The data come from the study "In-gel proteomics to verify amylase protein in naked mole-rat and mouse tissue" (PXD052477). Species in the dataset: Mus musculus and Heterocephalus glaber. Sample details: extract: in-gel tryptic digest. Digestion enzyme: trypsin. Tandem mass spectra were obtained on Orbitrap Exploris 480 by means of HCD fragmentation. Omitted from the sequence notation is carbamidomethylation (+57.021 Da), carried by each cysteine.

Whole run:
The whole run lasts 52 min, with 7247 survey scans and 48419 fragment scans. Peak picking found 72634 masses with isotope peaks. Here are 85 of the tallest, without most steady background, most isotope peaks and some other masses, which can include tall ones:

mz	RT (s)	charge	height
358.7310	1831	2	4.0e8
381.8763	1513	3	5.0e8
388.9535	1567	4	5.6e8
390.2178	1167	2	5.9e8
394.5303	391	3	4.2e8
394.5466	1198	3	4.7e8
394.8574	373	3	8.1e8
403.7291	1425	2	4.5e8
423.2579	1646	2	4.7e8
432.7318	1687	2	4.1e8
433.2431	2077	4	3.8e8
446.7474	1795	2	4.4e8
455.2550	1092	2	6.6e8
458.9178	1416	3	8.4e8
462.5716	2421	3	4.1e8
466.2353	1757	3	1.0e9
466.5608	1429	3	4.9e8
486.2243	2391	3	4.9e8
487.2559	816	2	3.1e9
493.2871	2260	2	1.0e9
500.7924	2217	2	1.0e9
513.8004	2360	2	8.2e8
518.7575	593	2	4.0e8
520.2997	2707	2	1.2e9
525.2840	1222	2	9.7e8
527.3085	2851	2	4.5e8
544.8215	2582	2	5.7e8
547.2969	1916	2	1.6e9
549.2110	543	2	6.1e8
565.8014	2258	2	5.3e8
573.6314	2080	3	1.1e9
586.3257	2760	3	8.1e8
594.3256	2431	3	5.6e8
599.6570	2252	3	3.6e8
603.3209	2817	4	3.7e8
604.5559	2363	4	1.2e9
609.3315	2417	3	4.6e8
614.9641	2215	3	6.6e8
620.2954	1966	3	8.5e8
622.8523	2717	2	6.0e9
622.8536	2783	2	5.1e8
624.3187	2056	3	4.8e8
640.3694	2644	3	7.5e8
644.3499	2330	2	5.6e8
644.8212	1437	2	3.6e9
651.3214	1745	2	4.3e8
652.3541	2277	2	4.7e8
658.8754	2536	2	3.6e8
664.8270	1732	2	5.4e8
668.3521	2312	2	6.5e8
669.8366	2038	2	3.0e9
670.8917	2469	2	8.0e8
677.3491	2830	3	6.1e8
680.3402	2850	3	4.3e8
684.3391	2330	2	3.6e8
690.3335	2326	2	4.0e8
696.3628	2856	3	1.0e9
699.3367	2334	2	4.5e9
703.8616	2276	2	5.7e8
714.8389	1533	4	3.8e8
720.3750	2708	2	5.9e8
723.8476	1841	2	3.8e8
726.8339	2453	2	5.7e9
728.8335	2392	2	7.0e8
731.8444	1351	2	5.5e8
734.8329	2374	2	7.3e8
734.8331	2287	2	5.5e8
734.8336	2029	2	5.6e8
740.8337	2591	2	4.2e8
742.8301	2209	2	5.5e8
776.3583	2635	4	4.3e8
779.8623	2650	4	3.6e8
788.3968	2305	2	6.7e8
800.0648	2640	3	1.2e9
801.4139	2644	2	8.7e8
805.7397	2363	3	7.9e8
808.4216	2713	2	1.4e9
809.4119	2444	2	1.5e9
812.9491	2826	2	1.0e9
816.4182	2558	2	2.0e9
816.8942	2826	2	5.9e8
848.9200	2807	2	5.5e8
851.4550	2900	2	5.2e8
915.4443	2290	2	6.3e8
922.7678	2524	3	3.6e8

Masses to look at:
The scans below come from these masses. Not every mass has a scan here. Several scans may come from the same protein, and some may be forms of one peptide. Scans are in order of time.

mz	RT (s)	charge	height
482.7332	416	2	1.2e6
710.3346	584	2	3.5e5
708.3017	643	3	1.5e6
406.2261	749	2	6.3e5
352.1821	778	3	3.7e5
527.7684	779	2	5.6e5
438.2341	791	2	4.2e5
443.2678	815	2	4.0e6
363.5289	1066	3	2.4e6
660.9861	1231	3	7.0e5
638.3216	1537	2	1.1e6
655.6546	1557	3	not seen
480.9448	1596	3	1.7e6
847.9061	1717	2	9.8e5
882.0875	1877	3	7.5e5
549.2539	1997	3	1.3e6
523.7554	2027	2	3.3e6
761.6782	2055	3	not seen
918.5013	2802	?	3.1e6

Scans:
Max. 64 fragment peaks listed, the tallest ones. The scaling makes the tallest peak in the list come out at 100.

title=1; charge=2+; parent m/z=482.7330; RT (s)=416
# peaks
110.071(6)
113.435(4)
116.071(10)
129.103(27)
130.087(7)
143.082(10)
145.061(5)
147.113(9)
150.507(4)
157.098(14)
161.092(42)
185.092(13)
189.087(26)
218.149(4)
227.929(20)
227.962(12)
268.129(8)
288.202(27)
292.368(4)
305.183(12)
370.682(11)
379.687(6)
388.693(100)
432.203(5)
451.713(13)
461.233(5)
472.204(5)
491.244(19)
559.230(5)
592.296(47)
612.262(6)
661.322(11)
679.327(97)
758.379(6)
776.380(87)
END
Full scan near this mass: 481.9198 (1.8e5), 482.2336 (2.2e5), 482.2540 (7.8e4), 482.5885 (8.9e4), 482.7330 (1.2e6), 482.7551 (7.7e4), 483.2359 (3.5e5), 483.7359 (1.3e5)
Assignment: TSPSTGESAK
Estimated confidence: 99%
Protein: Microtubule-associated protein (Mapt, A0AAX6S5E8, Heterocephalus glaber)
Peaks accounted for:
mz,ion
147.11,y1
218.15,y2
305.18,y3
491.24,y5
592.30,y6
679.33,y7
776.38,y8
388.69,y8++
189.09,b2
129.10,y1-H2O
130.09,y1-NH3
661.32,y7-H2O
379.69,y8-H2O++
268.13,b3-H2O
161.09,a2
157.10,internal-SP-CO
185.09,internal-SP
472.20,internal-PSTGE

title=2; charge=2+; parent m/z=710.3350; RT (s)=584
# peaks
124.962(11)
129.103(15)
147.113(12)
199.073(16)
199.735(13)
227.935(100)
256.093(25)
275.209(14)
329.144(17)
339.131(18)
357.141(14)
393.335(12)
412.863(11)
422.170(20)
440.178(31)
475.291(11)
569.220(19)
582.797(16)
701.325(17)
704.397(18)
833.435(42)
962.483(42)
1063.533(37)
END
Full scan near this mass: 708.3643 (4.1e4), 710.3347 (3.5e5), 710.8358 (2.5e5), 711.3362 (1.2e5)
Assignment: TN(-nh3)GTTEEQTEAKK
Estimated confidence: 75%
Close rivals: other 25%
Protein: Cell growth-regulating nucleolar protein (Lyar, Q08288, Mus musculus), if the peptide is right
Peaks accounted for:
mz,ion
147.11,y1
275.21,y2
475.29,y4
704.40,y6
833.44,y7
962.48,y8
1063.53,y9
582.80,y10++
199.07,b2
256.09,b3
357.14,b4
129.10,y1-H2O
339.13,b4-H2O
440.18,b5-H2O
569.22,b6-H2O
329.14,a4
701.33,parent-H2O++

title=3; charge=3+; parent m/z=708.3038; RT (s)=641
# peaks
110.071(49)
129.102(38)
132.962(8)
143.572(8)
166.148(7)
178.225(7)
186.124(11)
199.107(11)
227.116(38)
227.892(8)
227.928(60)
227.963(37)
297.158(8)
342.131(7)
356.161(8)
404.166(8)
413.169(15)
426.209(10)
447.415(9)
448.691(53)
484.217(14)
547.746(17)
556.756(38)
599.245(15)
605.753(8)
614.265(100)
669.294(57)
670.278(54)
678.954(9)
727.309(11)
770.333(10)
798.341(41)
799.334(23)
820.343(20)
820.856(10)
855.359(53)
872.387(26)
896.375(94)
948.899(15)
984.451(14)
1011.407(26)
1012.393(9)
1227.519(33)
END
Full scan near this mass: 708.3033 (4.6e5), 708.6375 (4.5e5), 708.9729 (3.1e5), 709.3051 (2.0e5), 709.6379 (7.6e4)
Assignment: no peptide assigned

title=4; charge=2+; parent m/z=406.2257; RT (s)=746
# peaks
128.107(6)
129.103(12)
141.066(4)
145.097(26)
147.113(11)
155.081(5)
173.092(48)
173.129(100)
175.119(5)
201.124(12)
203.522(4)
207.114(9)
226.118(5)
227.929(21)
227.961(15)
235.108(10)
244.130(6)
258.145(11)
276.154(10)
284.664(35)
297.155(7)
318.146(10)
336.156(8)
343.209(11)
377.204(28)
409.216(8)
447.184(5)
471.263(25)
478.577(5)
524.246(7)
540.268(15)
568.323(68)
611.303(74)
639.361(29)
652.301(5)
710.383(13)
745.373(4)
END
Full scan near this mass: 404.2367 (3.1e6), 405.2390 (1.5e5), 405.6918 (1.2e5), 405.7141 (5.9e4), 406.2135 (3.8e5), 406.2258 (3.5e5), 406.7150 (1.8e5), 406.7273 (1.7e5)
Assignment: TAAPQAPR
Estimated confidence: 99%
Protein: Coiled-coil domain-containing protein 97 (Ccdc97, Q9DBT3, Mus musculus)
Peaks accounted for:
mz,ion
175.12,y1
343.21,y3
471.26,y4
568.32,y5
284.66,y5++
639.36,y6
710.38,y7
173.09,b2
244.13,b3
540.27,b6
276.15,y5-NH3++
155.08,b2-H2O
226.12,b3-H2O
145.10,a2
297.16,internal-APQ

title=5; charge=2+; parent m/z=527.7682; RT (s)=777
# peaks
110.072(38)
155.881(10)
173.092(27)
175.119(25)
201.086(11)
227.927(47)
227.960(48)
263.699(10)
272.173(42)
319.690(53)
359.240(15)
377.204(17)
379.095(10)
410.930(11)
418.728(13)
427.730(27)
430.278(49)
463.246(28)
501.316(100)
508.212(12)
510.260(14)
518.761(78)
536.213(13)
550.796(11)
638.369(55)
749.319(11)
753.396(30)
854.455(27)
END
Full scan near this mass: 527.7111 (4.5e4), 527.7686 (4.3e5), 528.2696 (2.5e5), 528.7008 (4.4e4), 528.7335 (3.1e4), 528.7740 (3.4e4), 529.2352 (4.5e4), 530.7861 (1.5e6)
Assignment: EATDHAAALR
Estimated confidence: 99%
Protein: Kazrin (Kazn, Q69ZS8, Mus musculus)
Peaks accounted for:
mz,ion
175.12,y1
359.24,y3
430.28,y4
501.32,y5
638.37,y6
319.69,y6++
753.40,y7
377.20,y7++
854.46,y8
427.73,y8++
463.25,y9++
201.09,b2
418.73,y8-H2O++
536.21,b5-H2O
749.32,b8-H2O
173.09,a2
518.76,parent-H2O++
110.07,H immonium

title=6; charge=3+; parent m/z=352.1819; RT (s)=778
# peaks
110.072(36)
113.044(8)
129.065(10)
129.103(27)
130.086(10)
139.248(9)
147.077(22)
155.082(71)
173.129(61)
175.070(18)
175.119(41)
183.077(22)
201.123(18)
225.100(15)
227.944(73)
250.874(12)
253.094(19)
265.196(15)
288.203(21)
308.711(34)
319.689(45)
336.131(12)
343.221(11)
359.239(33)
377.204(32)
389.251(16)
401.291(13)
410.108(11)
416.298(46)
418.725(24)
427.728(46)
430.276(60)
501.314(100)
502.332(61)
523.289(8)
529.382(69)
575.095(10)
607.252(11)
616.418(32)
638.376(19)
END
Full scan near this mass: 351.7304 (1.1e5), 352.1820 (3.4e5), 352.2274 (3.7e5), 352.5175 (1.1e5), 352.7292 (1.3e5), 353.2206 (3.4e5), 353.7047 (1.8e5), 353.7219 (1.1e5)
Same neutral mass as scan 5, in a different charge state and at about the same time. Recurring here: scan 5's y1, y3, y4, y5, y6, y6++, y7++ and y8++.
Assignment: EATDHAAALR
Estimated confidence: 99%
Protein: Kazrin (Kazn, Q69ZS8, Mus musculus)
Peaks accounted for:
mz,ion
175.12,y1
288.20,y2
359.24,y3
430.28,y4
501.31,y5
638.38,y6
319.69,y6++
377.20,y7++
427.73,y8++
418.73,y8-H2O++
183.08,b2-H2O
607.25,b6-H2O
225.10,internal-DH-CO
253.09,internal-DH
110.07,H immonium

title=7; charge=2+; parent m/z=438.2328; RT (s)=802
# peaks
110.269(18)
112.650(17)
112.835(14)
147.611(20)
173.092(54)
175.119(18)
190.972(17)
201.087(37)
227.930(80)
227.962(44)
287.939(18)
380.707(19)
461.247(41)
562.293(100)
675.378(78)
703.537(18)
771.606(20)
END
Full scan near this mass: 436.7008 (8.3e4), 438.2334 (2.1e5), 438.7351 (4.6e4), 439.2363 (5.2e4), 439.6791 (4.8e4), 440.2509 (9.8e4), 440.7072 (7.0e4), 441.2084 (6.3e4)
Assignment: AELTATNR
Estimated confidence: 99%
Protein: Kazrin (Kazn, Q69ZS8, Mus musculus)
Peaks accounted for:
mz,ion
175.12,y1
461.25,y4
562.29,y5
675.38,y6
201.09,b2
173.09,a2

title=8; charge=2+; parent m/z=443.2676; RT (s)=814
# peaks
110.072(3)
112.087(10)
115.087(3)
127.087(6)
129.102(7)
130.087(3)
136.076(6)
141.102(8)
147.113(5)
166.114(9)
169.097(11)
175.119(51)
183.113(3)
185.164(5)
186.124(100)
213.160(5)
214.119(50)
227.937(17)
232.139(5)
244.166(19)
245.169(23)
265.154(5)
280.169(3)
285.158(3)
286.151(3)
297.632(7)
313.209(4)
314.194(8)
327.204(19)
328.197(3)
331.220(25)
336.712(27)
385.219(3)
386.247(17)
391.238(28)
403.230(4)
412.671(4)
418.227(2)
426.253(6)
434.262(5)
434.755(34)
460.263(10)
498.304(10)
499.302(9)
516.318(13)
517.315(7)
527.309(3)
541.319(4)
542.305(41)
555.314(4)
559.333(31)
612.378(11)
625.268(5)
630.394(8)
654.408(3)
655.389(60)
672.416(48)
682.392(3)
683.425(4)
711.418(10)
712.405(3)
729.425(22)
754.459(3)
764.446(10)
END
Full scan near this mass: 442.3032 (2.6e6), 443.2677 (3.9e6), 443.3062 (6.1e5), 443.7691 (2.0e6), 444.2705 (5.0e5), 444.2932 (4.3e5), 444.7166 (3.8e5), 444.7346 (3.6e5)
Assignment: NVIVERR
Estimated confidence: 99%
Protein: RUN domain-containing protein 3A (Rundc3a, O08576, Mus musculus)
Peaks accounted for:
mz,ion
175.12,y1
331.22,y2
460.26,y3
559.33,y4
280.17,y4++
672.42,y5
336.71,y5++
386.25,y6++
214.12,b2
327.20,b3
555.31,b5
711.42,b6
313.21,y2-H2O
314.19,y2-NH3
541.32,y4-H2O
542.31,y4-NH3
654.41,y5-H2O
655.39,y5-NH3
328.20,y5-NH3++
754.46,y6-NH3
186.12,a2
683.43,a6
434.26,parent-H2O++
434.76,parent-NH3++
185.16,internal-VI-CO
213.16,internal-VI
286.15,internal-ER
385.22,internal-VER
498.30,internal-IVER
112.09,R-NH3 immonium

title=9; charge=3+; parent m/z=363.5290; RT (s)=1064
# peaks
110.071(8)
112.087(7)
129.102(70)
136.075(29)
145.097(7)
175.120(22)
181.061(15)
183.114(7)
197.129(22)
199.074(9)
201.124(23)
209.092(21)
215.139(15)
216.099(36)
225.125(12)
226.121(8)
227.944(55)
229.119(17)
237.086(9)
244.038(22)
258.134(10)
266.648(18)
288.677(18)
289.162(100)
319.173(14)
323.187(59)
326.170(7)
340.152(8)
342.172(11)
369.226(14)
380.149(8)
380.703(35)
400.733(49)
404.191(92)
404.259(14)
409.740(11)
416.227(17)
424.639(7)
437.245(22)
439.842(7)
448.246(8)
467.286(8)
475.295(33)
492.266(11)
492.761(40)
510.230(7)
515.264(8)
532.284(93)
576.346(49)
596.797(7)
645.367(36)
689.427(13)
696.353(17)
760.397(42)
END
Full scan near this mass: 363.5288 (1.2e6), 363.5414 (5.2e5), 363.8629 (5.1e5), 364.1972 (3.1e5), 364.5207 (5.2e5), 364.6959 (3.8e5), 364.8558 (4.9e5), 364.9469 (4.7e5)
Assignment: SQLDLKDNR
Estimated confidence: 99%
Protein: Kazrin (Kazn, Q69ZS8, Mus musculus)
Peaks accounted for:
mz,ion
175.12,y1
289.16,y2
404.19,y3
532.28,y4
266.65,y4++
645.37,y5
323.19,y5++
760.40,y6
380.70,y6++
437.25,y7++
216.10,b2
515.26,y4-NH3
258.13,y4-NH3++
492.27,y8-H2O++
492.76,y8-NH3++
199.07,b2-NH3
201.12,internal-LD-CO
229.12,internal-LD
112.09,R-NH3 immonium

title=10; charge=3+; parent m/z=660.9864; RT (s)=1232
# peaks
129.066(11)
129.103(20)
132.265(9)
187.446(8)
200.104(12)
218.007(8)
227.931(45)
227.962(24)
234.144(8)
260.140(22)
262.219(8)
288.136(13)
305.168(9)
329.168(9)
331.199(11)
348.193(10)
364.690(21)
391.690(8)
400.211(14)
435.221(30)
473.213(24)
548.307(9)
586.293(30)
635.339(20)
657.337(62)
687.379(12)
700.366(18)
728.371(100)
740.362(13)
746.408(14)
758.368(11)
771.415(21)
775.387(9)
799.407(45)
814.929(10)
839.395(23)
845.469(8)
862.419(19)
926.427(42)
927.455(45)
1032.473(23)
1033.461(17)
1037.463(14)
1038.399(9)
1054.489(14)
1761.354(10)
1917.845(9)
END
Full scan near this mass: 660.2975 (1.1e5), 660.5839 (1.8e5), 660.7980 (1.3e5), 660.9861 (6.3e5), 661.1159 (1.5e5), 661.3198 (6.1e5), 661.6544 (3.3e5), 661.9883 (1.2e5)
Assignment: NRSDIAAAQQSGM(ox)SLSNSK
Estimated confidence: 99%
Protein: Septin 8 (Septin8, B1AQZ0, Mus musculus)
Peaks accounted for:
mz,ion
234.14,y2
348.19,y3
435.22,y4
548.31,y5
635.34,y6
391.69,y7++
839.40,y8
926.43,y9
1054.49,y10
473.21,b4
586.29,b5
657.34,b6
329.17,b6++
728.37,b7
364.69,b7++
799.41,b8
400.21,b8++
927.46,b9
129.10,y1-H2O
1037.46,y10-NH3
771.42,a8
200.10,internal-AQ

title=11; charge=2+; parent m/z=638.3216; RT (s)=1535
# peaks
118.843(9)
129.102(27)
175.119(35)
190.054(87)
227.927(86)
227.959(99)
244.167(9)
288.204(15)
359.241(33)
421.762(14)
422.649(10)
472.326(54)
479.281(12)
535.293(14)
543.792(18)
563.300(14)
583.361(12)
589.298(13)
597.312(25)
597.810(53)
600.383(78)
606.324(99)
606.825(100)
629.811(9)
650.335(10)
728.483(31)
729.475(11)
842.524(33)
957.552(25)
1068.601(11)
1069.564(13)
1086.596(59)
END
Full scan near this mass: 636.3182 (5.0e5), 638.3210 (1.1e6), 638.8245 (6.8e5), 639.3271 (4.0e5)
Assignment: (ac)-M(ox)EDNKQLALR
Estimated confidence: 99%
Protein: Kazrin (Kazn, Q69ZS8, Mus musculus)
Peaks accounted for:
mz,ion
175.12,y1
288.20,y2
359.24,y3
472.33,y4
600.38,y5
728.48,y6
842.52,y7
421.76,y7++
957.55,y8
479.28,y8++
1086.60,y9
190.05,b1
583.36,y5-NH3
1069.56,y9-NH3
535.29,y9-NH3++
606.32,parent-CH4SO++
629.81,parent-NH3++
606.83,parent-CH4SO++ M+1

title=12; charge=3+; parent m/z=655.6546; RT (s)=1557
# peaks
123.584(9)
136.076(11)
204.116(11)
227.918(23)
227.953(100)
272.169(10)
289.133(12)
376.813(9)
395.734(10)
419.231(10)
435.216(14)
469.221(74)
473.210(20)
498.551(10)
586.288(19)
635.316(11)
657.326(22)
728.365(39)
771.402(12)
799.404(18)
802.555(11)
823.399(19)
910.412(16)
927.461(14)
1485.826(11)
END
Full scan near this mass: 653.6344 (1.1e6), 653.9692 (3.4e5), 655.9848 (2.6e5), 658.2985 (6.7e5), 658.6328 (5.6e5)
Relative to scan 10, this peptide measures about 16.00 Da lighter. Shared peaks include scan 10's b4, b5, b6, b7, b8, b9 and y4. Moved by the same mass: that scan's y8 to 823.40, y9 to 910.41.
Assignment: NRSDIAAAQQSGMSLSNSK
Estimated confidence: 99%
Protein: Septin 8 (Septin8, B1AQZ0, Mus musculus)
Peaks accounted for:
mz,ion
435.22,y4
823.40,y8
910.41,y9
473.21,b4
586.29,b5
657.33,b6
728.37,b7
799.40,b8
927.46,b9
771.40,a8

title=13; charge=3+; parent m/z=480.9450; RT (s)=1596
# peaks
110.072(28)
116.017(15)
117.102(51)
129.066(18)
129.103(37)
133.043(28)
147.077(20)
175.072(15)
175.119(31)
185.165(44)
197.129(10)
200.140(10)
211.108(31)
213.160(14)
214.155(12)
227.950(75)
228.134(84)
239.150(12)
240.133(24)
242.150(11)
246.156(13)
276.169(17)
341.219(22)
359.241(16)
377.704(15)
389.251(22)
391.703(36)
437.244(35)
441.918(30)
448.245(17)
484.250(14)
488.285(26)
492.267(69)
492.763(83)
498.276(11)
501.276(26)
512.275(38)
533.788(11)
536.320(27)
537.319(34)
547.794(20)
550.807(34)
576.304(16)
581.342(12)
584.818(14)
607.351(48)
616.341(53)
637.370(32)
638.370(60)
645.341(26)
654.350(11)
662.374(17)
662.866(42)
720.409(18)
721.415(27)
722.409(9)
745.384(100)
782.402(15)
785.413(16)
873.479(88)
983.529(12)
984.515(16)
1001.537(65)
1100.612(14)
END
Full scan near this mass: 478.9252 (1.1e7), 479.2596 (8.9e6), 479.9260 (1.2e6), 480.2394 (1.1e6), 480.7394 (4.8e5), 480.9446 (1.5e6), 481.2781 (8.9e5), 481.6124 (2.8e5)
Assignment: VQLVQKEQELAR
Estimated confidence: 99%
Protein: Kazrin (Kazn, Q69ZS8, Mus musculus)
Peaks accounted for:
mz,ion
175.12,y1
246.16,y2
359.24,y3
488.29,y4
616.34,y5
745.38,y6
873.48,y7
437.24,y7++
1001.54,y8
501.28,y8++
1100.61,y9
550.81,y9++
607.35,y10++
228.13,b2
341.22,b3
983.53,y8-H2O
984.52,y8-NH3
492.27,y8-H2O++
492.76,y8-NH3++
662.37,y11-H2O++
662.87,y11-NH3++
211.11,b2-NH3
200.14,a2
185.17,internal-LV-CO
213.16,internal-LV
214.16,internal-QL-CO
242.15,internal-QL

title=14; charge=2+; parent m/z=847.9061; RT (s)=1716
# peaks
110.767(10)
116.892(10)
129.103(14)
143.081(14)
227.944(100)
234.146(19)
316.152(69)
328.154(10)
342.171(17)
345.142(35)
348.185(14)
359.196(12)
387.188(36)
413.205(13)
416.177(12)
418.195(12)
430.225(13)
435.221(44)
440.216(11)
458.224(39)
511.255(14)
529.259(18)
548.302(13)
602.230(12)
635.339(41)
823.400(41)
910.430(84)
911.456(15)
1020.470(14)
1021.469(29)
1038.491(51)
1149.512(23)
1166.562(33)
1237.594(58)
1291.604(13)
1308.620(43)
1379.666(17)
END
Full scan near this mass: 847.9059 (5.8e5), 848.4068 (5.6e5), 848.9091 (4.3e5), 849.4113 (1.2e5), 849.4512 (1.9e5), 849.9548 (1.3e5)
Relative to scan 12, the neutral mass is about 270.14 Da lighter. The peaks in common include that scan's y4, y8 and y9. Moved by the same mass: that scan's b5 to 316.15 (b3 here), b6 to 387.19 (b4 here), b7 to 458.22 (b5 here), b8 to 529.26 (b6 here).
Assignment: SDIAAAQQSGMSLSNSK
Estimated confidence: 99%
Protein: Septin 8 (Septin8, B1AQZ0, Mus musculus)
Peaks accounted for:
mz,ion
234.15,y2
348.19,y3
435.22,y4
548.30,y5
635.34,y6
823.40,y8
910.43,y9
1038.49,y10
1166.56,y11
1237.59,y12
1308.62,y13
1379.67,y14
316.15,b3
387.19,b4
458.22,b5
529.26,b6
129.10,y1-H2O
418.20,y4-NH3
1020.47,y10-H2O
1021.47,y10-NH3
1149.51,y11-NH3
1291.60,y13-NH3
440.22,b5-H2O
511.26,b6-H2O
143.08,internal-AA

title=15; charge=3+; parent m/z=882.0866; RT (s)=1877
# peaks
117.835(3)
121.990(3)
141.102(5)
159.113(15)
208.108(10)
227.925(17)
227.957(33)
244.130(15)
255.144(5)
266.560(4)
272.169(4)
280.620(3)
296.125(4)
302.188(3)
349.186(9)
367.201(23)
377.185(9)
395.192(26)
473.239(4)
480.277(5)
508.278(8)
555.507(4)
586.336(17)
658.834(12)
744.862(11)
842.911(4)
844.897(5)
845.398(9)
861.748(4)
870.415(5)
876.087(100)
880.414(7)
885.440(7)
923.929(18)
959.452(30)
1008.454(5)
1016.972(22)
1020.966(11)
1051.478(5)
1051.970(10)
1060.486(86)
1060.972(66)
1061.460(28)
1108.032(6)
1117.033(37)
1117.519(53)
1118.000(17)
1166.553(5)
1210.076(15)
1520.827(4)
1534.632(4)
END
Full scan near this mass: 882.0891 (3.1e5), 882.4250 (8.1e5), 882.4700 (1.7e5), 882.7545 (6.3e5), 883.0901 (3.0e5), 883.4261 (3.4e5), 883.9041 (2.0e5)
Assignment: QPSVISDASAAEGDRSSTPSDINSPR
Estimated confidence: 99%
Protein: Kazrin (Kazn, Q69ZS8, Mus musculus)
Peaks accounted for:
mz,ion
272.17,y2
473.24,y4
586.34,y5
658.83,y12++
744.86,y14++
844.90,y16++
923.93,y18++
959.45,y19++
1016.97,y20++
1060.49,y21++
1117.03,y22++
1166.55,y23++
1210.08,y24++
885.44,b9
880.41,b18++
255.14,y2-NH3
1008.45,y20-NH3++
1051.48,y21-H2O++
1051.97,y21-NH3++
1108.03,y22-H2O++
208.11,b2-H2O
296.13,b3-NH3
395.19,b4-NH3
508.28,b5-NH3
1020.97,b21-H2O++
876.09,parent-H2O+++
845.40,y16++ M+1

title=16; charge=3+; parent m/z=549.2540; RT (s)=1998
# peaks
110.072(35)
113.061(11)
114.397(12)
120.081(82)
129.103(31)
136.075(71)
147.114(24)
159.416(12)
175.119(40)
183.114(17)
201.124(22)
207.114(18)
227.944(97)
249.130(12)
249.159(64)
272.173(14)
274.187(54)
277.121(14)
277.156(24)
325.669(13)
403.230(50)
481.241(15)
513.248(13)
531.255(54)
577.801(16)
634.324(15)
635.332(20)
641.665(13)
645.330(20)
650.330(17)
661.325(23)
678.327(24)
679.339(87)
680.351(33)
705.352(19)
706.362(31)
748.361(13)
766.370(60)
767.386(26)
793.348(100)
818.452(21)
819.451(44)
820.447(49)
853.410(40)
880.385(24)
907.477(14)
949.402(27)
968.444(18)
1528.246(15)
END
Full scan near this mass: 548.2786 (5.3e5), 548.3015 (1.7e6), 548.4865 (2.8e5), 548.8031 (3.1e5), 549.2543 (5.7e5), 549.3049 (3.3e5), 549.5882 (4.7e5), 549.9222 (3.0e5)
Assignment: TSRGEFDSSEFEVR
Estimated confidence: 99%
Protein: Sorting nexin-7 (Snx7, Q9CY18, Mus musculus)
Peaks accounted for:
mz,ion
175.12,y1
274.19,y2
403.23,y3
679.34,y5
766.37,y6
853.41,y7
968.44,y8
531.26,b5
678.33,b6
793.35,b7
880.39,b8
661.33,y5-H2O
748.36,y6-H2O
513.25,b5-H2O
949.40,b9-H2O
650.33,a6
277.12,internal-EF
120.08,F immonium

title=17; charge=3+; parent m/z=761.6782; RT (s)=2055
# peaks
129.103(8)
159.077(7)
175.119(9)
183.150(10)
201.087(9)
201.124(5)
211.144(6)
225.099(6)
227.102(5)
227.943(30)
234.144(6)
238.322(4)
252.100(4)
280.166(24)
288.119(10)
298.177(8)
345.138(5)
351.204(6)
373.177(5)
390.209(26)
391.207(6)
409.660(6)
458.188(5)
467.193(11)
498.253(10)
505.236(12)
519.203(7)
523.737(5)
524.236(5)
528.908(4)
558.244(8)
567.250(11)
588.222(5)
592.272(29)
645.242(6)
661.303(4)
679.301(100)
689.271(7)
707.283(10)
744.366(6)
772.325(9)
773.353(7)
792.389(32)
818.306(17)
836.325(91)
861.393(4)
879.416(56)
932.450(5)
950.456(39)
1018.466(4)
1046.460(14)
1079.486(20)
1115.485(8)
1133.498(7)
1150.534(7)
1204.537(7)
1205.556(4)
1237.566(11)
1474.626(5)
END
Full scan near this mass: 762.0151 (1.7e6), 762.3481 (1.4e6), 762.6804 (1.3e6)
Assignment: HSFM(ox)STEPLSAEASLSSDSQR
Estimated confidence: 99%
Protein: RUN domain-containing protein 3A (Rundc3a, O08576, Mus musculus)
Peaks accounted for:
mz,ion
175.12,y1
390.21,y3
505.24,y4
592.27,y5
679.30,y6
792.39,y7
879.42,y8
950.46,y9
1079.49,y10
1150.53,y11
1237.57,y12
225.10,b2
519.20,b4
707.28,b6
836.33,b7
467.19,b8++
1046.46,b9
523.74,b9++
1133.50,b10
567.25,b10++
1204.54,b11
932.45,y9-H2O
588.22,b5-H2O
689.27,b6-H2O
345.14,b6-H2O++
772.33,b7-CH4SO
818.31,b7-H2O
409.66,b7-H2O++
458.19,b8-H2O++
1115.49,b10-H2O
558.24,b10-H2O++
1018.47,a9
159.08,internal-SA
183.15,internal-PL-CO
201.09,internal-AE
201.12,internal-LS
211.14,internal-PL
227.10,internal-EP
280.17,internal-PLS-H2O
288.12,internal-SAE
298.18,internal-PLS
498.25,internal-PLSAE
524.24,b9++ M+1

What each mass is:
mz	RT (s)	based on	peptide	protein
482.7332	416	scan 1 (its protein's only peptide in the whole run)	TSPSTGESAK	Mapt (rests on one peptide)
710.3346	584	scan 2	TN(-nh3)GTTEEQTEAKK (uncertain)	Lyar, if the peptide is right
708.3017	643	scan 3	unknown	-
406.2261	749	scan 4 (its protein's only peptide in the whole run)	TAAPQAPR	Ccdc97 (rests on one peptide)
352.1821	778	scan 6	EATDHAAALR	Kazn
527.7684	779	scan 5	EATDHAAALR	Kazn
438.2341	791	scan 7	AELTATNR	Kazn
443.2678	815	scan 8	NVIVERR	Rundc3a
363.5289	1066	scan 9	SQLDLKDNR	Kazn
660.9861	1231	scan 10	NRSDIAAAQQSGM(ox)SLSNSK	Septin8
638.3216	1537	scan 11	(ac)-M(ox)EDNKQLALR	Kazn
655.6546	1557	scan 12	NRSDIAAAQQSGMSLSNSK	Septin8
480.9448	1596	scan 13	VQLVQKEQELAR	Kazn
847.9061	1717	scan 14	SDIAAAQQSGMSLSNSK	Septin8
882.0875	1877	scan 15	QPSVISDASAAEGDRSSTPSDINSPR	Kazn
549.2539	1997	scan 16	TSRGEFDSSEFEVR	Snx7
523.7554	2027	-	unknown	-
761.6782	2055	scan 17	HSFM(ox)STEPLSAEASLSSDSQR	Rundc3a
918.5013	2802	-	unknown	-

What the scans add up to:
- Scans 5, 6, 7, 9, 11, 13 and 15: 6 peptides of Kazrin (Kazn, Q69ZS8, Mus musculus). These scans cover residues 2-11, 28-35, 127-138, 219-237 and 320-345 of its 779 residues.
- Scans 8 and 17: 2 peptides of RUN domain-containing protein 3A (Rundc3a, O08576, Mus musculus). These scans cover residues 23-29 and 365-385 of its 446 residues.
- Scans 10, 12 and 14: 2 peptides of Septin 8 (Septin8, B1AQZ0, Mus musculus). These scans cover residues 429-447 of its 484 residues.